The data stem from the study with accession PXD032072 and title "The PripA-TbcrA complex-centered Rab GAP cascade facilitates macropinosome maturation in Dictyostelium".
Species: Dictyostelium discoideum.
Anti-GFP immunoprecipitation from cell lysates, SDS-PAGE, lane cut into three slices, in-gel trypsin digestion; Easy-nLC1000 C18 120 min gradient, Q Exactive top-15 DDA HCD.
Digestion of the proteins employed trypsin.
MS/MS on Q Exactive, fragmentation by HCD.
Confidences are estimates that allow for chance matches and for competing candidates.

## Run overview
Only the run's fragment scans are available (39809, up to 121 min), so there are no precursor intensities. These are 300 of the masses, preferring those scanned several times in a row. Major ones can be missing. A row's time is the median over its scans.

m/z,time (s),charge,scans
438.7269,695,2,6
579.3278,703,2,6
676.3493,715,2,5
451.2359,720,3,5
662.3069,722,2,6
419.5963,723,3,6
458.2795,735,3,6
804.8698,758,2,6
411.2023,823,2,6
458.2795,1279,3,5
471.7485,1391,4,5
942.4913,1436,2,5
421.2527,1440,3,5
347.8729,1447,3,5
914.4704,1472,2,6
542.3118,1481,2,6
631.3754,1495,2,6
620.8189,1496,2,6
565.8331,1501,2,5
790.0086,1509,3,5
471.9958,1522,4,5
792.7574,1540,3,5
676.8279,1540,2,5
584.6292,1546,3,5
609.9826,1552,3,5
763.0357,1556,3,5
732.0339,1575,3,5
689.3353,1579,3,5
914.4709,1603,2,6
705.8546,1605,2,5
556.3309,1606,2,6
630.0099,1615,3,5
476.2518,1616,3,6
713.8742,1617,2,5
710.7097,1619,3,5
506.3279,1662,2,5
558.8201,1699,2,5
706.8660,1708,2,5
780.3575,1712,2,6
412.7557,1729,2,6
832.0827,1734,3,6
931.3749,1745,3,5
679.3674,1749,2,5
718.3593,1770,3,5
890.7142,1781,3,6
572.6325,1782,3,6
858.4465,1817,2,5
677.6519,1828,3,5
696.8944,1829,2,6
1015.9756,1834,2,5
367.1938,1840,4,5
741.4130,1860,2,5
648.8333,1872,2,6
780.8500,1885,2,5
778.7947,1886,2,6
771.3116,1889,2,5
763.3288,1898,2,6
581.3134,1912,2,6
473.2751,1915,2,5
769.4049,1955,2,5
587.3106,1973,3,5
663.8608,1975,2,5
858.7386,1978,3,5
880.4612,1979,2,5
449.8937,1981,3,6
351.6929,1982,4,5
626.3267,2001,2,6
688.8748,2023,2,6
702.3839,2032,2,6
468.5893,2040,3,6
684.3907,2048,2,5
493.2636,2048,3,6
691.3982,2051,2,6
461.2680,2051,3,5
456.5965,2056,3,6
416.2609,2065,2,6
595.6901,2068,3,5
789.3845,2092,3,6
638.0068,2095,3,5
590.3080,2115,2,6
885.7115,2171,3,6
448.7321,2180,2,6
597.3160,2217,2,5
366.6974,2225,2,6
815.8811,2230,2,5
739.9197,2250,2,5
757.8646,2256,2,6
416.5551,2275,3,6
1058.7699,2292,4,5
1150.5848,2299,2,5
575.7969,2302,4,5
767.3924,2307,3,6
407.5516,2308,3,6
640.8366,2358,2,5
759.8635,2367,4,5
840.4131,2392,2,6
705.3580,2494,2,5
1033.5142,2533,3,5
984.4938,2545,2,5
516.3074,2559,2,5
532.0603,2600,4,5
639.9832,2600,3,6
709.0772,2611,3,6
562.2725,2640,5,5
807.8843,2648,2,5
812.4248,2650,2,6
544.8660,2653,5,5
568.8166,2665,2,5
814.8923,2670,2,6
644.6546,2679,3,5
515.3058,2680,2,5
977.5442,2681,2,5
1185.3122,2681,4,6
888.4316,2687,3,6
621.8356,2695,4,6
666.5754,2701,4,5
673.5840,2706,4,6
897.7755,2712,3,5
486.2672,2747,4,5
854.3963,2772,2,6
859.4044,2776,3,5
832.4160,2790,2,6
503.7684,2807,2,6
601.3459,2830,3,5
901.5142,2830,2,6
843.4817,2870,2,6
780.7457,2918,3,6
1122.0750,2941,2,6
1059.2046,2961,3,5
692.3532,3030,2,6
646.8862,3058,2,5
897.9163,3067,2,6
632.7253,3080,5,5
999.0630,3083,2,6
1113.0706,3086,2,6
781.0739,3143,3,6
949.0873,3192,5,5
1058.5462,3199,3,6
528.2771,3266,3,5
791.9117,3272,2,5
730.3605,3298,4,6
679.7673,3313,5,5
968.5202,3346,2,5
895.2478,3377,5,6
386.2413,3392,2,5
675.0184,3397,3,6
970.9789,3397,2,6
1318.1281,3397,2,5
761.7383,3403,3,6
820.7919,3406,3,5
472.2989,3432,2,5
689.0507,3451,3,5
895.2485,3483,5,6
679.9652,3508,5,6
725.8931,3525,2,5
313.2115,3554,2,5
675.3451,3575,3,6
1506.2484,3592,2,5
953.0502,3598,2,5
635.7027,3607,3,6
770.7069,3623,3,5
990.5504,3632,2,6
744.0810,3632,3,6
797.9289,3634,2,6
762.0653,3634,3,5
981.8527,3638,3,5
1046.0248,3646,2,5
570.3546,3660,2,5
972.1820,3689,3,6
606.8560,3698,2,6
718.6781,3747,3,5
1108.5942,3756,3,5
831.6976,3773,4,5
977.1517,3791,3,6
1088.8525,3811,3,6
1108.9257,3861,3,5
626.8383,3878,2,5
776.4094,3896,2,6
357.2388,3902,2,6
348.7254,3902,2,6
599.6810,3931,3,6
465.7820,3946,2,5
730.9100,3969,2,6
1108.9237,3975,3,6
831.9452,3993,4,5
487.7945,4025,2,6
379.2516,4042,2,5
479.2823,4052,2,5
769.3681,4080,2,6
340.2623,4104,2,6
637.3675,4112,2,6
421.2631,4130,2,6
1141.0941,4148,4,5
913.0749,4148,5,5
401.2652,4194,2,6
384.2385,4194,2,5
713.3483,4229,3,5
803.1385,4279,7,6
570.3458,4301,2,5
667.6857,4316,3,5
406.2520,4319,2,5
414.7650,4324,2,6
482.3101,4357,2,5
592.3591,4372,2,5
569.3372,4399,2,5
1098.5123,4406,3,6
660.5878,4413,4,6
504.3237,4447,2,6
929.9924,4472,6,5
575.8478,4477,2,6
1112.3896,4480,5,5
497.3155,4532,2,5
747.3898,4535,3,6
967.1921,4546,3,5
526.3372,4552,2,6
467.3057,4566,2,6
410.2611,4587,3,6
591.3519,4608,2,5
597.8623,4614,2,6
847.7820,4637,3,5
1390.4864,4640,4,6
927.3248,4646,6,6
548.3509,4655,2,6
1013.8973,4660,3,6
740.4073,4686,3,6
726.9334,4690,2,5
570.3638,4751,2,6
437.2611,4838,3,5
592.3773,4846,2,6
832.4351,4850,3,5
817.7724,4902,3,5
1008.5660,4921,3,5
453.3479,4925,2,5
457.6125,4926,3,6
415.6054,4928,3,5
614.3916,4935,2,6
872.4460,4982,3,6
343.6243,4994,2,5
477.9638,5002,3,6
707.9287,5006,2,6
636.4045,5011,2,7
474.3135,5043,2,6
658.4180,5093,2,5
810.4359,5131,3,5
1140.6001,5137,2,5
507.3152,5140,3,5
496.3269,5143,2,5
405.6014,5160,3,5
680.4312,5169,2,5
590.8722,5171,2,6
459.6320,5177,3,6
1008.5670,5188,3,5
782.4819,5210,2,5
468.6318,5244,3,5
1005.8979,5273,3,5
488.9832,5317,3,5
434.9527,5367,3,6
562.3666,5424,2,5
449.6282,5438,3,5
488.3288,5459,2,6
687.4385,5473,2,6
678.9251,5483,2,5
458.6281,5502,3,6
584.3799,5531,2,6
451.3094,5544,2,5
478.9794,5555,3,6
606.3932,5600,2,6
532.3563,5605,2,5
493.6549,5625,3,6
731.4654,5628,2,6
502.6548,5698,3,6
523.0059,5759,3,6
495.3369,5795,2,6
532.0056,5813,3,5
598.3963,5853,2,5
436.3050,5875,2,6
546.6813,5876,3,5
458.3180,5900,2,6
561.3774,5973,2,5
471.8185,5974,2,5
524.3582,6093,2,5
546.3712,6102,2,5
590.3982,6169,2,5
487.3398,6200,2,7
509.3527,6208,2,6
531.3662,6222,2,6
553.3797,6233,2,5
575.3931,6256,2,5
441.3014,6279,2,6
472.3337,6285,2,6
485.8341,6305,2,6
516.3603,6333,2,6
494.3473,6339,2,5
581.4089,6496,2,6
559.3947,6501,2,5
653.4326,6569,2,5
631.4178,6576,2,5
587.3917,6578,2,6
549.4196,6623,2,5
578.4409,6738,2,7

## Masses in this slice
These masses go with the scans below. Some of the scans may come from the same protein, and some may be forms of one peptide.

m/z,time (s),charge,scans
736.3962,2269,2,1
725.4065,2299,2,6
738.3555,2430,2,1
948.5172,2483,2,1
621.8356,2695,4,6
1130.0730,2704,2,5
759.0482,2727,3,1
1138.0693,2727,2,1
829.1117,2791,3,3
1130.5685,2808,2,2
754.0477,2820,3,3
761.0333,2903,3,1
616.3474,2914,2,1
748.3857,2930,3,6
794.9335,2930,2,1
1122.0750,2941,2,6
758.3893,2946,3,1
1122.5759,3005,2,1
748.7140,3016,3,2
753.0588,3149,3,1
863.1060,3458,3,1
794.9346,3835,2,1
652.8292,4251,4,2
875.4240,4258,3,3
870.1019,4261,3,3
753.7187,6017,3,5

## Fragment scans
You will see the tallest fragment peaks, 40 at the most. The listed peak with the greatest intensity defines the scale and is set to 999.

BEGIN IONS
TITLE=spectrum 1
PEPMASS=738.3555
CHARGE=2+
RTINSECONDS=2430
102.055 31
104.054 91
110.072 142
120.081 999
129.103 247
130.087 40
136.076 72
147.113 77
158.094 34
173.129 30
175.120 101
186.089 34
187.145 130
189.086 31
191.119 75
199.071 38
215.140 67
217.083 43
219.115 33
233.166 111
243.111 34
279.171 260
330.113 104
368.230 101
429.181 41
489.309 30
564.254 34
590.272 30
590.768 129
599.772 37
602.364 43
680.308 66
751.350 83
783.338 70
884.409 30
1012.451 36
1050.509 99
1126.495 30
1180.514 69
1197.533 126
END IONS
Fragment ions:
- 279.171: y(2)
- 217.083: b(2)
- 783.338: b(7)
- 1012.451: b(9)
- 1126.495: b(10)
- 1197.533: b(11)
- 199.071: b(2)-H2O
- 330.113: b(3)-H2O
- 429.181: b(4)-H2O
- 1180.514: b(11)-NH3
- 102.055: a(1)
- 189.086: a(2)
- 158.094: int(NA-CO)
- 186.089: int(NA)
- 191.119: int(AF-CO)
- 219.115: int(AF)
- 243.111: int(QN)
- 104.054: immonium M
- 110.072: immonium H
- 120.081: immonium F
Best candidate: ESMVAHQTQNAFL
Reliability: confident, 99%

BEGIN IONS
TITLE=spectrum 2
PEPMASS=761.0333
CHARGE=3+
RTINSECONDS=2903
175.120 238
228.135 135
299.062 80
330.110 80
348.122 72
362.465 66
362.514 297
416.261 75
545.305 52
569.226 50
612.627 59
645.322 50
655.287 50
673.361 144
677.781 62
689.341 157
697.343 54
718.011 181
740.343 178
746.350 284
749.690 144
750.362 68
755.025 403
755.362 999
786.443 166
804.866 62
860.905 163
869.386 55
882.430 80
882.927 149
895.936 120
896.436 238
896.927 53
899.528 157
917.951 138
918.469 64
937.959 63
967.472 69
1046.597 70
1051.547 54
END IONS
Fragment ions: none made
Best candidate: no reliable match

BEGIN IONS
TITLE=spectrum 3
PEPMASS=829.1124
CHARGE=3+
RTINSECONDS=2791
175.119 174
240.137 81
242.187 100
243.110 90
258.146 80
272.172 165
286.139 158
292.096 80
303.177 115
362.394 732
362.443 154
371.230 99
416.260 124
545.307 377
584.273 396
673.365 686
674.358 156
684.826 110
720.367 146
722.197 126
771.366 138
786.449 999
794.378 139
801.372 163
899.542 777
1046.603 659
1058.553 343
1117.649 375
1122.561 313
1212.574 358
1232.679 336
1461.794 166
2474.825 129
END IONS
Fragment ions:
- 175.119: y(1)
- 303.177: y(2)
- 416.260: y(3)
- 545.307: y(4)
- 673.365: y(5)
- 786.449: y(6)
- 899.542: y(7)
- 1046.603: y(8)
- 1117.649: y(9)
- 1232.679: y(10)
- 1461.794: y(12)
- 1122.561: y(19)^2
- 242.187: b(2)
- 371.230: b(3)
- 684.826: b(12)^2
- 240.137: int(KE-H2O)
- 258.146: int(KE)
Best candidate: IKESMVAHQTQN(+0.98)AFLLQEIQR
Reliability: fairly confident, 95%

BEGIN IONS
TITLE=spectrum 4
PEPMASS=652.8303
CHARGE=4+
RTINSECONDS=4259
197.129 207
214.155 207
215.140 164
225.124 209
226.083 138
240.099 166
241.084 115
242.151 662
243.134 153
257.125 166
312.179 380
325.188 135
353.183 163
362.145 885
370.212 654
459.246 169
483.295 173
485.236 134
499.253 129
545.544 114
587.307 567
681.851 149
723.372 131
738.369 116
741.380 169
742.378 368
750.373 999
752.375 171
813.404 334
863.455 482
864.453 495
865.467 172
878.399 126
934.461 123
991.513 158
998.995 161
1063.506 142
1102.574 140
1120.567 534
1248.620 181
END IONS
Fragment ions:
- 312.179: y(2)
- 459.246: y(3)
- 587.307: y(4)
- 750.373: y(5)
- 863.455: y(6)
- 991.513: y(7)
- 813.404: y(12)^2
- 934.461: y(14)^2
- 1063.506: y(16)^2
- 242.151: b(2)
- 370.212: b(3)
- 483.295: b(4)
- 741.380: b(6)
- 225.124: b(2)-NH3
- 353.183: b(3)-NH3
- 723.372: b(6)-H2O
- 214.155: a(2)
- 215.140: int(IE-CO)
- 243.134: int(IE)
- 257.125: int(QQ)
- 485.236: int(LENQ)
- 499.253: int(QQIE)
- 864.453: y(6)+i
Best candidate: IQQIEELENQLEQQLYQFHR, carrying a sodium ion in place of a proton (+21.982 Da) at an undetermined site
Reliability: fairly confident, 90%

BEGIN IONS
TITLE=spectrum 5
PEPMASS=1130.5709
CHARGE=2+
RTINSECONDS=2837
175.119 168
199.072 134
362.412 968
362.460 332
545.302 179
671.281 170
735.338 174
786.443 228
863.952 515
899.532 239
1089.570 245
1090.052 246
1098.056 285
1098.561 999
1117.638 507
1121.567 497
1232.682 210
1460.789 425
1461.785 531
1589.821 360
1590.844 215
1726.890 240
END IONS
Relative to scan 3, the neutral mass is about 225.19 Da lighter. Shared peaks include that scan's y(1), y(4), y(6), y(7), y(9), y(10) and y(12).
Fragment ions:
- 175.119: y(1)
- 545.302: y(4)
- 786.443: y(6)
- 899.532: y(7)
- 1117.638: y(9)
- 1232.682: y(10)
- 1461.785: y(12)
- 1589.821: y(13)
- 1726.890: y(14)
- 863.952: y(14)^2
- 671.281: b(6)
- 199.072: b(2)-H2O
- 735.338: b(7)-CH4SO
- 1098.561: precursor-CH4SO^2
- 1121.567: precursor-H2O^2
Best candidate: ESM(+15.99)VAHQTQN(+0.98)AFLLQEIQR
Reliability: fairly confident, 95%

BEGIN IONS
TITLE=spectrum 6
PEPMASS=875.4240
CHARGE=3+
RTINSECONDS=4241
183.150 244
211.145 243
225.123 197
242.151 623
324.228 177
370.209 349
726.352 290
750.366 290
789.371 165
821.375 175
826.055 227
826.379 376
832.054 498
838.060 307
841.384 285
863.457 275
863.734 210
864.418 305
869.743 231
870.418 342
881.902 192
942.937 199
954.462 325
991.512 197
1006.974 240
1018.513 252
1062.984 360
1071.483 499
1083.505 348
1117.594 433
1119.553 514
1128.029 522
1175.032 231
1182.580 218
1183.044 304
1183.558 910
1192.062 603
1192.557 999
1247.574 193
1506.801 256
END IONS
Fragment ions:
- 750.366: y(5)
- 863.457: y(6)
- 991.512: y(7)
- 1119.553: y(8)
- 821.375: y(12)^2
- 1006.974: y(15)^2
- 1071.483: y(16)^2
- 1128.029: y(17)^2
- 1192.062: y(18)^2
- 242.151: b(2)
- 370.209: b(3)
- 1062.984: y(16)-NH3^2
- 1183.044: y(18)-H2O^2
- 1183.558: y(18)-NH3^2
- 1247.574: y(19)-NH3^2
- 225.123: b(2)-NH3
- 869.743: precursor-NH3^3
- 1192.557: y(18)^2+i
Best candidate: IQQIEELENQLEQQLYQFHR + a calcium ion in place of two protons (+37.947 Da) (site open)
Reliability: tentative, 40%

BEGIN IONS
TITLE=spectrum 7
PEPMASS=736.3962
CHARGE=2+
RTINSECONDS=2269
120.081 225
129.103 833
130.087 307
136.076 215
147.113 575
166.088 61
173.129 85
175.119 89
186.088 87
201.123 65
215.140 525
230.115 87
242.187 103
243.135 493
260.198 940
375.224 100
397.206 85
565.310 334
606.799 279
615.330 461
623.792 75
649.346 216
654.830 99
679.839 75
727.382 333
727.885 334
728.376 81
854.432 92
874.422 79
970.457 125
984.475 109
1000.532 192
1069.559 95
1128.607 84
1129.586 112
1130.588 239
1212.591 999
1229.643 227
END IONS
Fragment ions:
- 147.113: y(1)
- 260.198: y(2)
- 397.206: y(3)
- 1128.607: y(9)
- 1229.643: y(10)
- 615.330: y(10)^2
- 243.135: b(2)
- 1212.591: b(10)
- 606.799: b(10)^2
- 129.103: y(1)-H2O
- 130.087: y(1)-NH3
- 242.187: y(2)-H2O
- 654.830: b(11)-NH3^2
- 215.140: a(2)
- 727.382: precursor-H2O^2
- 727.885: precursor-NH3^2
- 230.115: int(TQ)
- 120.081: immonium F
Best candidate: LETQSQFKLDIK + a sodium ion in place of a proton (+21.982 Da) (site open)
Reliability: fairly confident, 90%

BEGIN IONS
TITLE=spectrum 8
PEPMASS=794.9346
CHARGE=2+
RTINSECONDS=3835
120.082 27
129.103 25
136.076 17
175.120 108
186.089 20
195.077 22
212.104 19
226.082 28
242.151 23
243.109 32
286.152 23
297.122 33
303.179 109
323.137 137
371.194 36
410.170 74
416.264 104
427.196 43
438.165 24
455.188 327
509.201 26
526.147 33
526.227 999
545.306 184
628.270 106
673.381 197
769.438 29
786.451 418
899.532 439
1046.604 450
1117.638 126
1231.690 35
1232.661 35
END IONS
Against scan 3, this peptide measures about 896.46 Da lighter. Shared peaks include that scan's y(1), y(2), y(3), y(4), y(6), y(7), y(8) and y(9).
Fragment ions:
- 175.120: y(1)
- 303.179: y(2)
- 416.264: y(3)
- 545.306: y(4)
- 786.451: y(6)
- 899.532: y(7)
- 1046.604: y(8)
- 1117.638: y(9)
- 1231.690: y(10)
- 286.152: y(2)-NH3
- 212.104: b(2)-H2O
- 455.188: b(4)-NH3
- 526.227: b(5)-NH3
- 186.089: int(NA)
- 242.151: int(LQ)
- 243.109: int(QN)
- 371.194: int(LQE)
- 120.082: immonium F
Best candidate: QTQNAFLLQEIQR
Reliability: confident, 99%

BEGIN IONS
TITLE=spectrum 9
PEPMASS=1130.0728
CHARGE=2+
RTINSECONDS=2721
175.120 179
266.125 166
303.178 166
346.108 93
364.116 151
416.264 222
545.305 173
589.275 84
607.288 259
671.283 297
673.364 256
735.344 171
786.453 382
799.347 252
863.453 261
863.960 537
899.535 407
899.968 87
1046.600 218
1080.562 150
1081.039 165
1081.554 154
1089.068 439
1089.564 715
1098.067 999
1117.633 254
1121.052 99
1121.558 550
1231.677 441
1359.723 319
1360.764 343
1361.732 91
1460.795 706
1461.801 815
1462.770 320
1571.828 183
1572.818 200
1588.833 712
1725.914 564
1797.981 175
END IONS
Against scan 5, the neutral mass is about 1.00 Da lighter. Recurring here: scan 5's b(6), y(1), y(4), y(6), y(7) and y(9). Shifted by that mass, divided by the ion's charge: that scan's y(10) to 1231.677, y(12) to 1460.795, y(13) to 1588.833, y(14) to 1725.914, y(14)^2 to 863.453.
Fragment ions:
- 175.120: y(1)
- 303.178: y(2)
- 416.264: y(3)
- 545.305: y(4)
- 673.364: y(5)
- 786.453: y(6)
- 899.535: y(7)
- 1046.600: y(8)
- 1117.633: y(9)
- 1231.677: y(10)
- 1359.723: y(11)
- 1460.795: y(12)
- 1588.833: y(13)
- 1725.914: y(14)
- 863.453: y(14)^2
- 364.116: b(3)
- 671.283: b(6)
- 799.347: b(7)
- 1571.828: y(13)-NH3
- 346.108: b(3)-H2O
- 607.288: b(6)-CH4SO
- 735.344: b(7)-CH4SO
- 1098.067: precursor-CH4SO^2
- 1121.052: precursor-H2O^2
- 1121.558: precursor-NH3^2
- 266.125: int(HQ)
- 863.960: y(14)^2+i
- 1461.801: y(12)+i
Best candidate: ESM(+15.99)VAHQTQNAFLLQEIQR
Reliability: confident, 99%

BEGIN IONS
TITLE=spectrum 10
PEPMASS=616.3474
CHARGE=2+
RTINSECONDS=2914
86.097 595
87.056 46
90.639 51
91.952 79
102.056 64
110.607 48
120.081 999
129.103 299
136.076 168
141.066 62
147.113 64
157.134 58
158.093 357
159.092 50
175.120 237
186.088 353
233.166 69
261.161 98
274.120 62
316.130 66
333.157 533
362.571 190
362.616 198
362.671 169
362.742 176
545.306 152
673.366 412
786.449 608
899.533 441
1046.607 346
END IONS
Relative to scan 8, this peptide measures about 357.17 Da lighter. Shared peaks include that scan's y(1), y(4), y(6), y(7) and y(8).
Fragment ions:
- 175.120: y(1)
- 545.306: y(4)
- 673.366: y(5)
- 786.449: y(6)
- 899.533: y(7)
- 1046.607: y(8)
- 186.088: b(2)
- 333.157: b(3)
- 316.130: b(3)-NH3
- 87.056: a(1)
- 158.093: a(2)
- 233.166: int(FL-CO)
- 261.161: int(FL)
- 86.097: immonium L/I
- 102.056: immonium E
- 120.081: immonium F
Best candidate: NAFLLQEIQR
Reliability: confident, 99%

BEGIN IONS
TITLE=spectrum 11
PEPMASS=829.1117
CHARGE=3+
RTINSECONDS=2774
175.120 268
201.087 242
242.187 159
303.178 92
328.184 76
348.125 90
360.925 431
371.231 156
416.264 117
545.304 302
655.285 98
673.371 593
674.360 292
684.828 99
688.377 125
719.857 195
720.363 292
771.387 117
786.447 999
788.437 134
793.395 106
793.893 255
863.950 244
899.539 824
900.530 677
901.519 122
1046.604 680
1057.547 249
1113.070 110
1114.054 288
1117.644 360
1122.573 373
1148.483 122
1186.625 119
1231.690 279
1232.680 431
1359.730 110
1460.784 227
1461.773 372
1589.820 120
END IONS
Fragment ions:
- 175.120: y(1)
- 303.178: y(2)
- 416.264: y(3)
- 545.304: y(4)
- 673.371: y(5)
- 786.447: y(6)
- 899.539: y(7)
- 1046.604: y(8)
- 1117.644: y(9)
- 1232.680: y(10)
- 1461.773: y(12)
- 1589.820: y(13)
- 863.950: y(14)^2
- 1122.573: y(19)^2
- 1186.625: y(20)^2
- 242.187: b(2)
- 371.231: b(3)
- 688.377: b(6)
- 684.828: b(12)^2
- 720.363: b(13)^2
- 793.893: b(14)^2
- 328.184: y(5)-H2O^2
- 1114.054: y(19)-NH3^2
- 348.125: int(ESM)
Best candidate: IKESMVAHQTQN(+0.98)AFLLQEIQR
Reliability: doubtful, 35%
Not ruled out: IKESMVAHQ(+0.98)TQNAFLLQEIQR - doubtful, 35%; IKESMVAHQTQ(+0.98)NAFLLQEIQR - doubtful, 20%; IKESMVAHQTQNAFLLQEIQR with an M+1 precursor - doubtful, 10%

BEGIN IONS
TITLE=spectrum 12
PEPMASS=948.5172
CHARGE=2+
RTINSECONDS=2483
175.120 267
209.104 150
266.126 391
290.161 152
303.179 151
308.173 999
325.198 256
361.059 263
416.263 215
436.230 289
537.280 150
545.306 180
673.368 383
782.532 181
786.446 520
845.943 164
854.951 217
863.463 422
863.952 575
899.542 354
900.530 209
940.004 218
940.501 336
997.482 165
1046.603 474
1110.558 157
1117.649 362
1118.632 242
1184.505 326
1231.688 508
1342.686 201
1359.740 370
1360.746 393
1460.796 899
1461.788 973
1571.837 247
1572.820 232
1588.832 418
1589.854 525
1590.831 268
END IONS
Compared with scan 8, this peptide measures about 307.17 Da heavier. Shared peaks include that scan's y(2), y(3), y(4), y(6), y(7), y(8), y(9) and y(10).
Fragment ions:
- 175.120: y(1)
- 303.179: y(2)
- 416.263: y(3)
- 545.306: y(4)
- 673.368: y(5)
- 786.446: y(6)
- 899.542: y(7)
- 1046.603: y(8)
- 1117.649: y(9)
- 1231.688: y(10)
- 1359.740: y(11)
- 1460.796: y(12)
- 1588.832: y(13)
- 863.463: y(14)^2
- 308.173: b(3)
- 436.230: b(4)
- 537.280: b(5)
- 997.482: b(9)
- 1110.558: b(10)
- 1342.686: y(11)-NH3
- 1571.837: y(13)-NH3
- 854.951: y(14)-NH3^2
- 290.161: b(3)-H2O
- 940.004: precursor-NH3^2
- 209.104: int(AH)
- 266.126: int(HQ)
- 940.501: precursor-NH3^2+i
- 1360.746: y(11)+i
- 1461.788: y(12)+i
Best candidate: VAHQTQNAFLLQEIQR
Reliability: confident, 99%

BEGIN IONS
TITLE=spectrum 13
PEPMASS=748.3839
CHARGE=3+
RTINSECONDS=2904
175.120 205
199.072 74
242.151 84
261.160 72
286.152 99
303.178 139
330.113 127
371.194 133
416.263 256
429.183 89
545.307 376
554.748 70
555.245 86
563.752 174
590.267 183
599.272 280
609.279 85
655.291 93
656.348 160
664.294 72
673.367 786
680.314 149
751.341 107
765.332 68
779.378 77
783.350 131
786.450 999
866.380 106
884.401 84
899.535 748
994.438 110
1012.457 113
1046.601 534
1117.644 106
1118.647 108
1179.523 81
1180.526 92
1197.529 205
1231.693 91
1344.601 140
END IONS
Relative to scan 9, the neutral mass is about 16.00 Da lighter. Shared peaks include scan 9's y(3), y(4), y(5), y(6), y(7), y(8), y(9) and y(10). Moved by the same mass: that scan's b(6) to 655.291, b(7) to 783.350.
Fragment ions:
- 175.120: y(1)
- 303.178: y(2)
- 416.263: y(3)
- 545.307: y(4)
- 673.367: y(5)
- 786.450: y(6)
- 899.535: y(7)
- 1046.601: y(8)
- 1117.644: y(9)
- 1231.693: y(10)
- 655.291: b(6)
- 783.350: b(7)
- 884.401: b(8)
- 1012.457: b(9)
- 563.752: b(10)^2
- 1197.529: b(11)
- 599.272: b(11)^2
- 1344.601: b(12)
- 286.152: y(2)-NH3
- 656.348: y(5)-NH3
- 199.072: b(2)-H2O
- 330.113: b(3)-H2O
- 429.183: b(4)-H2O
- 765.332: b(7)-H2O
- 866.380: b(8)-H2O
- 994.438: b(9)-H2O
- 554.748: b(10)-H2O^2
- 555.245: b(10)-NH3^2
- 1179.523: b(11)-H2O
- 1180.526: b(11)-NH3
- 590.267: b(11)-H2O^2
- 664.294: b(12)-NH3^2
- 242.151: int(LQ)
- 261.160: int(FL)
- 371.194: int(LQE)
- 1118.647: y(9)+i
Best candidate: ESMVAHQTQNAFLLQEIQR
Reliability: confident, 99%

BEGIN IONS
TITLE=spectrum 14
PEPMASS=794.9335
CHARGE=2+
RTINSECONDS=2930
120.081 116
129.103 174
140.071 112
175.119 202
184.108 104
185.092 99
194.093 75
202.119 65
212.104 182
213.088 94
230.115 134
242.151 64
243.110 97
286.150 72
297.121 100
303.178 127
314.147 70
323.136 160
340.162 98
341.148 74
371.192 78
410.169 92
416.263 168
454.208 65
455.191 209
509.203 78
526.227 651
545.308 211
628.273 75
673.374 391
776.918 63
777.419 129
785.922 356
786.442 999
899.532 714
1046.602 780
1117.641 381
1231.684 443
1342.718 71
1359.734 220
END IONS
The same precursor as scan 8, but 15 min earlier. Recurring here: scan 8's y(2), y(3), y(4), y(6), y(7), y(8), y(9) and y(10).
Fragment ions:
- 175.119: y(1)
- 303.178: y(2)
- 416.263: y(3)
- 545.308: y(4)
- 786.442: y(6)
- 899.532: y(7)
- 1046.602: y(8)
- 1117.641: y(9)
- 1231.684: y(10)
- 1359.734: y(11)
- 230.115: b(2)
- 286.150: y(2)-NH3
- 1342.718: y(11)-NH3
- 212.104: b(2)-H2O
- 213.088: b(2)-NH3
- 340.162: b(3)-H2O
- 341.148: b(3)-NH3
- 454.208: b(4)-H2O
- 455.191: b(4)-NH3
- 526.227: b(5)-NH3
- 202.119: a(2)
- 785.922: precursor-H2O^2
- 242.151: int(LQ)
- 243.110: int(QN)
- 314.147: int(QNA)
- 371.192: int(LQE)
- 120.081: immonium F
Best candidate: QTQNAFLLQEIQR
Reliability: confident, 99%

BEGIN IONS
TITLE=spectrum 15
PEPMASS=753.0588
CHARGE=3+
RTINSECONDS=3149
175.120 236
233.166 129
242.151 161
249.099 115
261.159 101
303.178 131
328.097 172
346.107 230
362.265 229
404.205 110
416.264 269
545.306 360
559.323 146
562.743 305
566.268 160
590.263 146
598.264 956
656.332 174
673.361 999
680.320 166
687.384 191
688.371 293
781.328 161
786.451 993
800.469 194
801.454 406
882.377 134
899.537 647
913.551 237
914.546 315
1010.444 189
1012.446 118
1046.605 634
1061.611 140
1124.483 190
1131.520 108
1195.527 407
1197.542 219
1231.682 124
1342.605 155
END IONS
Fragment ions: none made
Best candidate: not identified

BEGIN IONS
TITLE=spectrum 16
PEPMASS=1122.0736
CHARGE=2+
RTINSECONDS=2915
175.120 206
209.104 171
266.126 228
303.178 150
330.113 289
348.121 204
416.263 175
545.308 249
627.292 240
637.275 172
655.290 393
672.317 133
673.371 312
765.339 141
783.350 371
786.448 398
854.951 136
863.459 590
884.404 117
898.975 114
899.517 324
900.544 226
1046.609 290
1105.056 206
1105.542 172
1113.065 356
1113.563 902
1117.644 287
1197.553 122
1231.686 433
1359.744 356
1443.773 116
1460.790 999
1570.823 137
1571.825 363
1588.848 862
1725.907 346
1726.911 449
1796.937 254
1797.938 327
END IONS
Same neutral mass as scan 13, at another charge and at about the same time. The peaks in common include scan 13's y(2), y(3), y(4), y(5), y(6), y(8), y(9) and y(10).
Fragment ions:
- 175.120: y(1)
- 303.178: y(2)
- 416.263: y(3)
- 545.308: y(4)
- 673.371: y(5)
- 786.448: y(6)
- 1046.609: y(8)
- 1117.644: y(9)
- 1231.686: y(10)
- 1359.744: y(11)
- 1460.790: y(12)
- 1588.848: y(13)
- 1725.907: y(14)
- 863.459: y(14)^2
- 1796.937: y(15)
- 898.975: y(15)^2
- 348.121: b(3)
- 655.290: b(6)
- 783.350: b(7)
- 884.404: b(8)
- 1197.553: b(11)
- 1443.773: y(12)-NH3
- 1570.823: y(13)-H2O
- 1571.825: y(13)-NH3
- 854.951: y(14)-NH3^2
- 330.113: b(3)-H2O
- 637.275: b(6)-H2O
- 765.339: b(7)-H2O
- 627.292: a(6)
- 1113.065: precursor-H2O^2
- 1113.563: precursor-NH3^2
- 209.104: int(AH)
- 266.126: int(HQ)
- 1726.911: y(14)+i
- 1797.938: y(15)+i
Best candidate: ESMVAHQTQNAFLLQEIQR
Reliability: confident, 99%

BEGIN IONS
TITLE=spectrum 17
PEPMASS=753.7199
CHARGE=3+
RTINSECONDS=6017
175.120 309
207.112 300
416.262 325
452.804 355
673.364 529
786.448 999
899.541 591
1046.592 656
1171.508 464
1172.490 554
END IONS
Same neutral mass as scan 9, in a different charge state, but 55 min later. Recurring here: that scan's y(1), y(3), y(5), y(6), y(7) and y(8).
Fragment ions:
- 175.120: y(1)
- 416.262: y(3)
- 673.364: y(5)
- 786.448: y(6)
- 899.541: y(7)
- 1046.592: y(8)
Best candidate: ESM(+15.99)VAHQTQNAFLLQEIQR
Reliability: fairly confident, 90%

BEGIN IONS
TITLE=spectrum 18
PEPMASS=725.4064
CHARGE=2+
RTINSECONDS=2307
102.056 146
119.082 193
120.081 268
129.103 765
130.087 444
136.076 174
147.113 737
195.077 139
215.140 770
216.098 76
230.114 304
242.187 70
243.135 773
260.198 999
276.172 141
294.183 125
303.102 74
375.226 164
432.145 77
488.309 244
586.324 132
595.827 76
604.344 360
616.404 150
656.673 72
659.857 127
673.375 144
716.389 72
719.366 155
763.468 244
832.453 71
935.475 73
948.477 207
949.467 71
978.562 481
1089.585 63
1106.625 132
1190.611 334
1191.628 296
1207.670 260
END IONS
Relative to scan 7, this peptide measures about 21.98 Da lighter. The peaks in common include scan 7's b(2), y(1) and y(2). Shifted by that mass, divided by the ion's charge: that scan's b(10) to 1190.611, y(3) to 375.226, y(9) to 1106.625, y(10) to 1207.670, y(10)^2 to 604.344.
Fragment ions:
- 147.113: y(1)
- 260.198: y(2)
- 375.226: y(3)
- 488.309: y(4)
- 616.404: y(5)
- 763.468: y(6)
- 978.562: y(8)
- 1106.625: y(9)
- 1207.670: y(10)
- 604.344: y(10)^2
- 243.135: b(2)
- 1190.611: b(10)
- 129.103: y(1)-H2O
- 130.087: y(1)-NH3
- 242.187: y(2)-H2O
- 595.827: y(10)-NH3^2
- 659.857: y(11)-H2O^2
- 215.140: a(2)
- 216.098: int(QS)
- 230.114: int(TQ)
- 276.172: int(FK)
- 102.056: immonium E
- 120.081: immonium F
Best candidate: LETQSQFKLDIK
Reliability: confident, 99%

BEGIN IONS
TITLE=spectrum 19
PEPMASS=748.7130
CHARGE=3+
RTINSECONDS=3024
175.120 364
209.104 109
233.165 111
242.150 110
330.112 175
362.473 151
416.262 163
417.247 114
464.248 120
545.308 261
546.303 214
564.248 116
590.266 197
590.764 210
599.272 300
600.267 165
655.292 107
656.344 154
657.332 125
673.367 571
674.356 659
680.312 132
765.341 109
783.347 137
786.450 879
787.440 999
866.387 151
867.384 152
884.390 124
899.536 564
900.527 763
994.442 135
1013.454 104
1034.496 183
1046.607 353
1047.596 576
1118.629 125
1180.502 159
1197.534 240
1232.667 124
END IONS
Against scan 16, this peptide measures about 0.98 Da heavier. Shared peaks include that scan's b(6), b(7), b(8), b(11), y(1), y(3) and y(4). Shifted by that mass: that scan's y(5) to 674.356, y(6) to 787.440, y(8) to 1047.596, y(9) to 1118.629, y(10) to 1232.667.
Fragment ions:
- 175.120: y(1)
- 416.262: y(3)
- 545.308: y(4)
- 674.356: y(5)
- 787.440: y(6)
- 900.527: y(7)
- 1047.596: y(8)
- 1118.629: y(9)
- 1232.667: y(10)
- 655.292: b(6)
- 783.347: b(7)
- 884.390: b(8)
- 1197.534: b(11)
- 599.272: b(11)^2
- 656.344: y(5)-H2O
- 657.332: y(5)-NH3
- 330.112: b(3)-H2O
- 765.341: b(7)-H2O
- 866.387: b(8)-H2O
- 867.384: b(8)-NH3
- 994.442: b(9)-H2O
- 1180.502: b(11)-NH3
- 590.266: b(11)-H2O^2
- 590.764: b(11)-NH3^2
- 209.104: int(AH)
- 242.150: int(IQ)
Best candidate: ESMVAHQTQNAFLLQ(+0.98)EIQR
Reliability: tentative, 55%
Not ruled out: ESMVAHQTQN(+0.98)AFLLQEIQR - doubtful, 15%
The fragments leave the site open.

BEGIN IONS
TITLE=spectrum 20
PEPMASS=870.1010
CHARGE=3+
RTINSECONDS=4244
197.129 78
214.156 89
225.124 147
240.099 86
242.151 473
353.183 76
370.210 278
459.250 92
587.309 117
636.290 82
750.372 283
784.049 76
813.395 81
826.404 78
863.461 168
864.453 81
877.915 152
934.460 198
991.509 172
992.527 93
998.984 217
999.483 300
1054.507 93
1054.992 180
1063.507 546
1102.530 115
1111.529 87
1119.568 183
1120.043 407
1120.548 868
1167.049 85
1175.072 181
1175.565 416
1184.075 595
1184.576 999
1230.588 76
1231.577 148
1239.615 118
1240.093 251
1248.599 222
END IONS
Same neutral mass as scan 4, in a different charge state and at about the same time. A modification may sit on another residue here, which would move the fragments between the two sites. Recurring here: that scan's b(3), y(3), y(4), y(5), y(6), y(7), y(14)^2 and y(16)^2.
Fragment ions:
- 459.250: y(3)
- 587.309: y(4)
- 750.372: y(5)
- 863.461: y(6)
- 991.509: y(7)
- 1119.568: y(8)
- 1248.599: y(9)
- 877.915: y(13)^2
- 934.460: y(14)^2
- 998.984: y(15)^2
- 1063.507: y(16)^2
- 1120.043: y(17)^2
- 1184.075: y(18)^2
- 242.151: b(2)
- 370.210: b(3)
- 1102.530: y(8)-NH3
- 1230.588: y(9)-H2O
- 1231.577: y(9)-NH3
- 1054.507: y(16)-H2O^2
- 1054.992: y(16)-NH3^2
- 1111.529: y(17)-NH3^2
- 1175.072: y(18)-H2O^2
- 1175.565: y(18)-NH3^2
- 225.124: b(2)-NH3
- 353.183: b(3)-NH3
- 214.156: a(2)
- 999.483: y(15)^2+i
- 1120.548: y(17)^2+i
- 1184.576: y(18)^2+i
Best candidate: IQQIEELENQLEQQLYQFHR with a sodium ion in place of a proton (+21.982 Da); the site is not settled
Reliability: fairly confident, 90%

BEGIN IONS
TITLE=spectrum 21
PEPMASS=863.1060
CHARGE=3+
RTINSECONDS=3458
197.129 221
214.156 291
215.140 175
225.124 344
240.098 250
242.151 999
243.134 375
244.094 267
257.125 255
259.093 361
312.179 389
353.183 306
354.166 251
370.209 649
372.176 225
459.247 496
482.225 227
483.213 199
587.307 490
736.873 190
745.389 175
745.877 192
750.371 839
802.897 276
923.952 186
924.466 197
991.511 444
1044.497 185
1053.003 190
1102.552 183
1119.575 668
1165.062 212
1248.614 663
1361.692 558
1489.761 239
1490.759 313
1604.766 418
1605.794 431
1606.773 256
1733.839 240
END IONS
Relative to scan 20, this peptide measures about 20.98 Da lighter. The peaks in common include that scan's b(2), b(3), y(3), y(4), y(5), y(7), y(8) and y(9). Shifted by that mass, divided by the ion's charge: that scan's y(14)^2 to 923.952, y(16)^2 to 1053.003.
Fragment ions:
- 312.179: y(2)
- 459.247: y(3)
- 587.307: y(4)
- 750.371: y(5)
- 991.511: y(7)
- 1119.575: y(8)
- 1248.614: y(9)
- 1361.692: y(10)
- 1489.761: y(11)
- 745.389: y(11)^2
- 802.897: y(12)^2
- 1733.839: y(13)
- 923.952: y(14)^2
- 1053.003: y(16)^2
- 242.151: b(2)
- 370.209: b(3)
- 1102.552: y(8)-NH3
- 736.873: y(11)-NH3^2
- 1044.497: y(16)-NH3^2
- 1165.062: y(18)-NH3^2
- 225.124: b(2)-NH3
- 353.183: b(3)-NH3
- 214.156: a(2)
- 215.140: int(IE-CO)
- 243.134: int(IE)
- 244.094: int(N(+0.98)Q)
- 257.125: int(QQ)
- 259.093: int(EE)
- 354.166: int(IEE-H2O)
- 372.176: int(IEE)
- 1490.759: y(11)+i
Best candidate: IQQIEELEN(+0.98)QLEQQLYQFHR
Reliability: fairly confident, 85%
Not ruled out: IQQIEELENQ(+0.98)LEQQLYQFHR - doubtful, 15%
The fragments leave the site open.

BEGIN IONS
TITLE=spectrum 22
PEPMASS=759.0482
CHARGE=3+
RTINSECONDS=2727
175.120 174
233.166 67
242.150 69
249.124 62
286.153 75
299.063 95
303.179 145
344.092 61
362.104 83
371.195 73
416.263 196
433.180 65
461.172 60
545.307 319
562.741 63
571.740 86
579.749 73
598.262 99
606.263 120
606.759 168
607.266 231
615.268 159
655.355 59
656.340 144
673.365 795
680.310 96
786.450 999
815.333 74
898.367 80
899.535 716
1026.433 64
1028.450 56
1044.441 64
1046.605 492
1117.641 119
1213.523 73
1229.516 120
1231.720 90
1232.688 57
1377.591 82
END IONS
Against scan 16, the neutral mass is about 31.99 Da heavier. The peaks in common include that scan's y(1), y(2), y(3), y(4), y(5), y(6), y(8) and y(9). Shifted by that mass: scan 16's b(7) to 815.333.
Fragment ions:
- 175.120: y(1)
- 303.179: y(2)
- 416.263: y(3)
- 545.307: y(4)
- 673.365: y(5)
- 786.450: y(6)
- 899.535: y(7)
- 1046.605: y(8)
- 1117.641: y(9)
- 815.333: b(7)
- 1044.441: b(9)
- 579.749: b(10)^2
- 1229.516: b(11)
- 615.268: b(11)^2
- 286.153: y(2)-NH3
- 655.355: y(5)-H2O
- 656.340: y(5)-NH3
- 362.104: b(3)-H2O
- 461.172: b(4)-H2O
- 1026.433: b(9)-H2O
- 606.263: b(11)-H2O^2
- 606.759: b(11)-NH3^2
- 242.150: int(LQ)
- 371.195: int(LQE)
- 607.266: b(11)-NH3^2+i
Best candidate: ESM(+31.99)VAHQTQNAFLLQEIQR
Reliability: fairly confident, 85%

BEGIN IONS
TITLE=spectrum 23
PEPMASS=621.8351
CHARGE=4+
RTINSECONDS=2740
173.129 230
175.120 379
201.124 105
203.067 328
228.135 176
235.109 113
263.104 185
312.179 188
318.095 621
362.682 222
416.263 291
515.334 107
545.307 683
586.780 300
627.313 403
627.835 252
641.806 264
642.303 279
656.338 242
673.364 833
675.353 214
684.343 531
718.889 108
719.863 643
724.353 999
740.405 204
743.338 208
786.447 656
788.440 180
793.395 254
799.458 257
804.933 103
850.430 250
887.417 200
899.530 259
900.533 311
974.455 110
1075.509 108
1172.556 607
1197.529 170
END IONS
Compared with scan 3, the neutral mass is about 1.00 Da lighter. Recurring here: that scan's y(1), y(3), y(4), y(5), y(6) and y(7).
Fragment ions:
- 175.120: y(1)
- 416.263: y(3)
- 545.307: y(4)
- 673.364: y(5)
- 786.447: y(6)
- 899.530: y(7)
- 627.313: b(11)^2
- 684.343: b(12)^2
- 719.863: b(13)^2
- 793.395: b(14)^2
- 656.338: y(5)-NH3
Best candidate: IKESMVAHQTQNAFLLQEIQR
Reliability: fairly confident, 90%

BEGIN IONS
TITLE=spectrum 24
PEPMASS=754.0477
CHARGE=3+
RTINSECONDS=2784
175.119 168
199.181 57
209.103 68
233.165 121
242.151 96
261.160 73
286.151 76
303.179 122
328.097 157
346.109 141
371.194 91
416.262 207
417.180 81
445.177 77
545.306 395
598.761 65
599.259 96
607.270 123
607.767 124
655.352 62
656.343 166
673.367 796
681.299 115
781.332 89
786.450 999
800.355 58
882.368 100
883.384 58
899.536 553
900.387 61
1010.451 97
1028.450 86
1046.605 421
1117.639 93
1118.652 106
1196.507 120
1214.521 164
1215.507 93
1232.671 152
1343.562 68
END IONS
The same neutral mass as scan 5, at another charge. Shared peaks include scan 5's y(1), y(4), y(6), y(7), y(9) and y(10).
Fragment ions:
- 175.119: y(1)
- 303.179: y(2)
- 416.262: y(3)
- 545.306: y(4)
- 673.367: y(5)
- 786.450: y(6)
- 899.536: y(7)
- 1046.605: y(8)
- 1117.639: y(9)
- 1232.671: y(10)
- 900.387: b(8)
- 1028.450: b(9)
- 1214.521: b(11)
- 607.767: b(11)^2
- 681.299: b(12)^2
- 286.151: y(2)-NH3
- 655.352: y(5)-H2O
- 656.343: y(5)-NH3
- 346.109: b(3)-H2O
- 445.177: b(4)-H2O
- 781.332: b(7)-H2O
- 1010.451: b(9)-H2O
- 1196.507: b(11)-H2O
- 598.761: b(11)-H2O^2
- 1343.562: b(12)-H2O
- 209.103: int(AH)
- 233.165: int(FL-CO)
- 242.151: int(LQ)
- 261.160: int(FL)
- 371.194: int(LQE)
Best candidate: ESM(+15.99)VAHQTQN(+0.98)AFLLQEIQR
Reliability: confident, 98%

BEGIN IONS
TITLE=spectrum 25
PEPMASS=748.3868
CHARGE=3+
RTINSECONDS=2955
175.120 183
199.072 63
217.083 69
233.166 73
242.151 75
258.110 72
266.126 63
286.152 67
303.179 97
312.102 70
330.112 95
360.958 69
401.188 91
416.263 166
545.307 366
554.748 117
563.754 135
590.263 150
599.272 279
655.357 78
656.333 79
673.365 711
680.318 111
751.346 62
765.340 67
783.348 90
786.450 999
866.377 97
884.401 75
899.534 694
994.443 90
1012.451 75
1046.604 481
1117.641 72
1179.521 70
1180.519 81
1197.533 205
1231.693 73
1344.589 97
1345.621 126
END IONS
The same neutral mass as scan 16, in a different charge state. Shared peaks include that scan's y(2), y(3), y(4), y(5), y(6), y(8), y(9) and y(10).
Fragment ions:
- 175.120: y(1)
- 303.179: y(2)
- 416.263: y(3)
- 545.307: y(4)
- 673.365: y(5)
- 786.450: y(6)
- 899.534: y(7)
- 1046.604: y(8)
- 1117.641: y(9)
- 1231.693: y(10)
- 217.083: b(2)
- 783.348: b(7)
- 884.401: b(8)
- 1012.451: b(9)
- 563.754: b(10)^2
- 1197.533: b(11)
- 599.272: b(11)^2
- 286.152: y(2)-NH3
- 655.357: y(5)-H2O
- 656.333: y(5)-NH3
- 199.072: b(2)-H2O
- 330.112: b(3)-H2O
- 765.340: b(7)-H2O
- 994.443: b(9)-H2O
- 554.748: b(10)-H2O^2
- 1179.521: b(11)-H2O
- 1180.519: b(11)-NH3
- 590.263: b(11)-H2O^2
- 242.151: int(LQ)
- 258.110: int(QE)
- 266.126: int(HQ)
Best candidate: ESMVAHQTQNAFLLQEIQR
Reliability: confident, 99%

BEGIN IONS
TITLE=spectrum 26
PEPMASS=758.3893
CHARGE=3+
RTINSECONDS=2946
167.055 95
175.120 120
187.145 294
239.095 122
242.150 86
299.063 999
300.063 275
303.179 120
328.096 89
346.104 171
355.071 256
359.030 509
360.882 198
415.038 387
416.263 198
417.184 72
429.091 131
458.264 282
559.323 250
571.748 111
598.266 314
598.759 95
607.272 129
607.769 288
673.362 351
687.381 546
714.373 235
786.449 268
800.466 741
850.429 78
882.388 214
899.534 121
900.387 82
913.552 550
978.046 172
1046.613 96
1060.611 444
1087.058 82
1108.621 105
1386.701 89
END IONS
Relative to scan 17, the neutral mass is about 14.01 Da heavier. Shared peaks include that scan's y(1) and y(3). Moved by the same mass: scan 17's y(5) to 687.381, y(6) to 800.466, y(7) to 913.552, y(8) to 1060.611.
Fragment ions:
- 175.120: y(1)
- 303.179: y(2)
- 416.263: y(3)
- 559.323: y(4)
- 687.381: y(5)
- 800.466: y(6)
- 913.552: y(7)
- 1060.611: y(8)
- 900.387: b(8)
- 571.748: b(10)^2
- 607.272: b(11)^2
- 346.104: b(3)-H2O
- 882.388: b(8)-H2O
- 598.266: b(11)-H2O^2
- 598.759: b(11)-NH3^2
- 242.150: int(LQ)
Best candidate: ESM(+15.99)VAHQTQNAFLLQE(+14.02)IQR
Reliability: fairly confident, 90%

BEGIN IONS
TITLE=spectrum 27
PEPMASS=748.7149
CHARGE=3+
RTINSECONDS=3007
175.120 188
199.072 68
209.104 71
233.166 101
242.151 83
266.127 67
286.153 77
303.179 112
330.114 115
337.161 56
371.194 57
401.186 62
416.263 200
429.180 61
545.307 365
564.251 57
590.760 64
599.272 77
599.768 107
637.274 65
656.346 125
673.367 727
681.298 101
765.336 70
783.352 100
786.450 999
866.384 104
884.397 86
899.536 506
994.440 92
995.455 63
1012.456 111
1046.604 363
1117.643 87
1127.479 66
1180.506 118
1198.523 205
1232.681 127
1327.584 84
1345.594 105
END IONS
Relative to scan 25, the neutral mass is about 0.98 Da heavier. The peaks in common include that scan's y(2), y(3), y(4), y(5), y(6), y(7), y(8) and y(9). Moved by the same mass, divided by the ion's charge: that scan's b(10)^2 to 564.251, b(11) to 1198.523, b(11)^2 to 599.768.
Fragment ions:
- 175.120: y(1)
- 303.179: y(2)
- 416.263: y(3)
- 545.307: y(4)
- 673.367: y(5)
- 786.450: y(6)
- 899.536: y(7)
- 1046.604: y(8)
- 1117.643: y(9)
- 783.352: b(7)
- 884.397: b(8)
- 1012.456: b(9)
- 1127.479: b(10)
- 564.251: b(10)^2
- 1198.523: b(11)
- 599.768: b(11)^2
- 1345.594: b(12)
- 286.153: y(2)-NH3
- 199.072: b(2)-H2O
- 330.114: b(3)-H2O
- 429.180: b(4)-H2O
- 637.274: b(6)-H2O
- 765.336: b(7)-H2O
- 866.384: b(8)-H2O
- 994.440: b(9)-H2O
- 1180.506: b(11)-H2O
- 590.760: b(11)-H2O^2
- 1327.584: b(12)-H2O
- 209.104: int(AH)
- 242.151: int(LQ)
- 266.127: int(HQ)
- 337.161: int(AHQ)
- 371.194: int(LQE)
Best candidate: ESMVAHQTQN(+0.98)AFLLQEIQR
Reliability: confident, 99%

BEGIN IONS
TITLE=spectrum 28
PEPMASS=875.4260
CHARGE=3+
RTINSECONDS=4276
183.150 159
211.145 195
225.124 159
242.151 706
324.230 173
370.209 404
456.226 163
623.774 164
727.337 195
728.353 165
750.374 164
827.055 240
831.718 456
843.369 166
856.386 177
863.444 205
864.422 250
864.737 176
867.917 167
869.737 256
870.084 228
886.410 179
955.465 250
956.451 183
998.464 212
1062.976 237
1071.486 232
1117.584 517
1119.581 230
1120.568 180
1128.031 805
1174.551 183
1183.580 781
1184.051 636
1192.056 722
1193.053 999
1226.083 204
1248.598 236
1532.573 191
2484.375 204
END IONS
Fragment ions:
- 750.374: y(5)
- 863.444: y(6)
- 1119.581: y(8)
- 1248.598: y(9)
- 1071.486: y(16)^2
- 1128.031: y(17)^2
- 1192.056: y(18)^2
- 242.151: b(2)
- 370.209: b(3)
- 1062.976: y(16)-NH3^2
- 225.124: b(2)-NH3
- 869.737: precursor-NH3^3
Best candidate: IQQIEELENQLEQQLYQFHR with a calcium ion in place of two protons (+37.947 Da); the site is not settled
Reliability: tentative, 40%

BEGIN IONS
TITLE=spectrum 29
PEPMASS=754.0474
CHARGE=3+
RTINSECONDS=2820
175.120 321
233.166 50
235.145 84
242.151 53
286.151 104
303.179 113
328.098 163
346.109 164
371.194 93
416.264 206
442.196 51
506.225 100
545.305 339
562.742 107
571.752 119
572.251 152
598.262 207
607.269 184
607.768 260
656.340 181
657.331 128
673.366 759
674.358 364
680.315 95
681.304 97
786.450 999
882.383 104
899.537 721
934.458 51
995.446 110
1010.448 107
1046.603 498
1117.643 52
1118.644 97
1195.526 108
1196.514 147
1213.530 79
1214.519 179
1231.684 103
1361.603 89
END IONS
Fragment ions:
- 175.120: y(1)
- 303.179: y(2)
- 416.264: y(3)
- 545.305: y(4)
- 673.366: y(5)
- 786.450: y(6)
- 899.537: y(7)
- 1046.603: y(8)
- 1117.643: y(9)
- 1231.684: y(10)
- 571.752: b(10)^2
- 1213.530: b(11)
- 607.269: b(11)^2
- 286.151: y(2)-NH3
- 656.340: y(5)-NH3
- 346.109: b(3)-H2O
- 882.383: b(8)-H2O
- 1010.448: b(9)-H2O
- 562.742: b(10)-H2O^2
- 1195.526: b(11)-H2O
- 1196.514: b(11)-NH3
- 598.262: b(11)-H2O^2
- 242.151: int(LQ)
- 371.194: int(LQE)
- 572.251: b(10)^2+i
- 607.768: b(11)^2+i
- 1118.644: y(9)+i
Best candidate: ESM(+15.99)VAHQTQNAFLLQEIQR with an M+1 precursor
Reliability: fairly confident, 85%

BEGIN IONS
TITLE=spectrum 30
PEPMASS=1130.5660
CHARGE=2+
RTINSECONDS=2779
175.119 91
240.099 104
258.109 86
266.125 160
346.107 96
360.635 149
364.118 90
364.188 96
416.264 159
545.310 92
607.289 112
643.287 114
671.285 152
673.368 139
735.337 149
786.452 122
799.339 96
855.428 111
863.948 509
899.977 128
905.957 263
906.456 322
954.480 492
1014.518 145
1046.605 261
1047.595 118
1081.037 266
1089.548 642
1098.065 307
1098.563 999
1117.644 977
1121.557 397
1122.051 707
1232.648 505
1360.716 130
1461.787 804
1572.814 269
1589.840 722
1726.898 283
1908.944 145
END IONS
The same neutral mass as scan 24, in a different charge state and at about the same time. Shared peaks include scan 24's y(1), y(3), y(4), y(5), y(6), y(8), y(9) and y(10).
Fragment ions:
- 175.119: y(1)
- 416.264: y(3)
- 545.310: y(4)
- 673.368: y(5)
- 786.452: y(6)
- 1046.605: y(8)
- 1117.644: y(9)
- 1232.648: y(10)
- 1360.716: y(11)
- 1461.787: y(12)
- 1589.840: y(13)
- 1726.898: y(14)
- 863.948: y(14)^2
- 364.118: b(3)
- 671.285: b(6)
- 799.339: b(7)
- 1572.814: y(13)-NH3
- 855.428: y(14)-NH3^2
- 346.107: b(3)-H2O
- 607.289: b(6)-CH4SO
- 643.287: a(6)
- 1098.563: precursor-CH4SO^2
- 1121.557: precursor-H2O^2
- 1122.051: precursor-NH3^2
- 240.099: int(QE-H2O)
- 258.109: int(QE)
- 266.125: int(HQ)
Best candidate: ESM(+15.99)VAHQTQN(+0.98)AFLLQEIQR
Reliability: fairly confident, 95%
Not ruled out: ESM(+15.99)VAHQTQ(+0.98)NAFLLQEIQR - doubtful, 5%
The fragments leave the site open.

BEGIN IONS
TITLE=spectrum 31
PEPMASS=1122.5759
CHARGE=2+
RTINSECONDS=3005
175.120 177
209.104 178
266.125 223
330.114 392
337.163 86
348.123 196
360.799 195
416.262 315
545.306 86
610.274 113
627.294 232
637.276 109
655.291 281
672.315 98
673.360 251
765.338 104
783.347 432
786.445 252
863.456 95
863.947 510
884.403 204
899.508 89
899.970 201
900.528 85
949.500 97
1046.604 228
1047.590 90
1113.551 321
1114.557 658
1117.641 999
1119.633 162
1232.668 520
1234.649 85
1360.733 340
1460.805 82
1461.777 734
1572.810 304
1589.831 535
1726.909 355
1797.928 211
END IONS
Same neutral mass as scan 27, in a different charge state and at about the same time. Shared peaks include scan 27's b(8), y(1), y(3), y(4), y(5), y(6), y(8) and y(9).
Fragment ions:
- 175.120: y(1)
- 416.262: y(3)
- 545.306: y(4)
- 673.360: y(5)
- 786.445: y(6)
- 1046.604: y(8)
- 1117.641: y(9)
- 1232.668: y(10)
- 1360.733: y(11)
- 1461.777: y(12)
- 1589.831: y(13)
- 1726.909: y(14)
- 863.947: y(14)^2
- 1797.928: y(15)
- 348.123: b(3)
- 655.291: b(6)
- 783.347: b(7)
- 884.403: b(8)
- 1572.810: y(13)-NH3
- 330.114: b(3)-H2O
- 637.276: b(6)-H2O
- 765.338: b(7)-H2O
- 627.294: a(6)
- 1113.551: precursor-H2O^2
- 209.104: int(AH)
- 266.125: int(HQ)
- 337.163: int(AHQ)
Best candidate: ESMVAHQTQN(+0.98)AFLLQEIQR
Reliability: fairly confident, 90%

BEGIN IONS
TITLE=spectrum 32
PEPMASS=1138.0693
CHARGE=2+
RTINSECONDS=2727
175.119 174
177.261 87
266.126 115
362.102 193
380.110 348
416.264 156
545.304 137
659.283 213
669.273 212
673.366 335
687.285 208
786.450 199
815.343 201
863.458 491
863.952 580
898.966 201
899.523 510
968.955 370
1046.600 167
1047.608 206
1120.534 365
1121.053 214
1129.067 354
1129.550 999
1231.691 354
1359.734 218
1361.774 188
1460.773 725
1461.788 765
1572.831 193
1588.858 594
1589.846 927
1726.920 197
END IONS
Same neutral mass as scan 22, at another charge and at about the same time. Recurring here: scan 22's b(7), y(1), y(3), y(4), y(5), y(6), y(7) and y(8).
Fragment ions:
- 175.119: y(1)
- 416.264: y(3)
- 545.304: y(4)
- 673.366: y(5)
- 786.450: y(6)
- 899.523: y(7)
- 1046.600: y(8)
- 1231.691: y(10)
- 1359.734: y(11)
- 1460.773: y(12)
- 1588.858: y(13)
- 863.458: y(14)^2
- 898.966: y(15)^2
- 380.110: b(3)
- 687.285: b(6)
- 815.343: b(7)
- 362.102: b(3)-H2O
- 669.273: b(6)-H2O
- 659.283: a(6)
- 1129.067: precursor-H2O^2
- 1129.550: precursor-NH3^2
- 266.126: int(HQ)
- 863.952: y(14)^2+i
- 1047.608: y(8)+i
- 1461.788: y(12)+i
Best candidate: ESM(+31.99)VAHQTQNAFLLQEIQR
Reliability: fairly confident, 85%

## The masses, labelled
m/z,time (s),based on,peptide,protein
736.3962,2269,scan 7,LETQSQFKLDIK with a sodium ion in place of a proton (+21.982 Da) (unlocalised),DDB_G0275795
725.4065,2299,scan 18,LETQSQFKLDIK,DDB_G0275795
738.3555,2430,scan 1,ESMVAHQTQNAFL,DDB_G0275795
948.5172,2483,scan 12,VAHQTQNAFLLQEIQR,DDB_G0275795
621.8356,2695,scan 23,IKESMVAHQTQNAFLLQEIQR,DDB_G0275795
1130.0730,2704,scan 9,ESM(+15.99)VAHQTQNAFLLQEIQR,DDB_G0275795
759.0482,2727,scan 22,ESM(+31.99)VAHQTQNAFLLQEIQR,DDB_G0275795
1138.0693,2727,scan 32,ESM(+31.99)VAHQTQNAFLLQEIQR,DDB_G0275795
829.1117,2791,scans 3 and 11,IKESMVAHQTQN(+0.98)AFLLQEIQR,DDB_G0275795
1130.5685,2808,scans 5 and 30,ESM(+15.99)VAHQTQN(+0.98)AFLLQEIQR,DDB_G0275795
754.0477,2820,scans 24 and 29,ESM(+15.99)VAHQTQN(+0.98)AFLLQEIQR,DDB_G0275795
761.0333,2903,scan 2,unknown,-
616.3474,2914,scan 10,NAFLLQEIQR,DDB_G0275795
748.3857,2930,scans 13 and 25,ESMVAHQTQNAFLLQEIQR,DDB_G0275795
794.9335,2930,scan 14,QTQNAFLLQEIQR,DDB_G0275795
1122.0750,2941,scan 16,ESMVAHQTQNAFLLQEIQR,DDB_G0275795
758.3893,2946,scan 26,ESM(+15.99)VAHQTQNAFLLQE(+14.02)IQR,DDB_G0275795
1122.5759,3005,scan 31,ESMVAHQTQN(+0.98)AFLLQEIQR,DDB_G0275795
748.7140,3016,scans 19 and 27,ESMVAHQTQN(+0.98)AFLLQEIQR,DDB_G0275795
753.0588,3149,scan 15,unknown,-
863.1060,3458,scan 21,IQQIEELEN(+0.98)QLEQQLYQFHR (site uncertain),DDB_G0275795
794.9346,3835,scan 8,QTQNAFLLQEIQR,DDB_G0275795
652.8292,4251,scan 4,"IQQIEELENQLEQQLYQFHR and a sodium ion in place of a proton (+21.982 Da), position not fixed by the fragments",DDB_G0275795
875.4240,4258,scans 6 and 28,"IQQIEELENQLEQQLYQFHR, carrying a calcium ion in place of two protons (+37.947 Da) at an undetermined site (only a guess)","DDB_G0275795, if the peptide is right"
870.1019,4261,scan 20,IQQIEELENQLEQQLYQFHR + a sodium ion in place of a proton (+21.982 Da) (site open),DDB_G0275795
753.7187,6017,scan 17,ESM(+15.99)VAHQTQNAFLLQEIQR,DDB_G0275795

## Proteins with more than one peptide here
- Scans 1, 3, 4, 5, 7, 8, 9, 10, 11, 12, 13, 14, 16, 17, 18, 20, 21, 22, 23, 24, 25, 26, 27, 29, 30, 31 and 32: 8 peptides of PH domain-containing protein DDB_G0275795 (DDB_G0275795, Q1ZXL0). These scans cover residues 677-729 of its 808 residues. Scans 6, 19 and 28 may belong here too.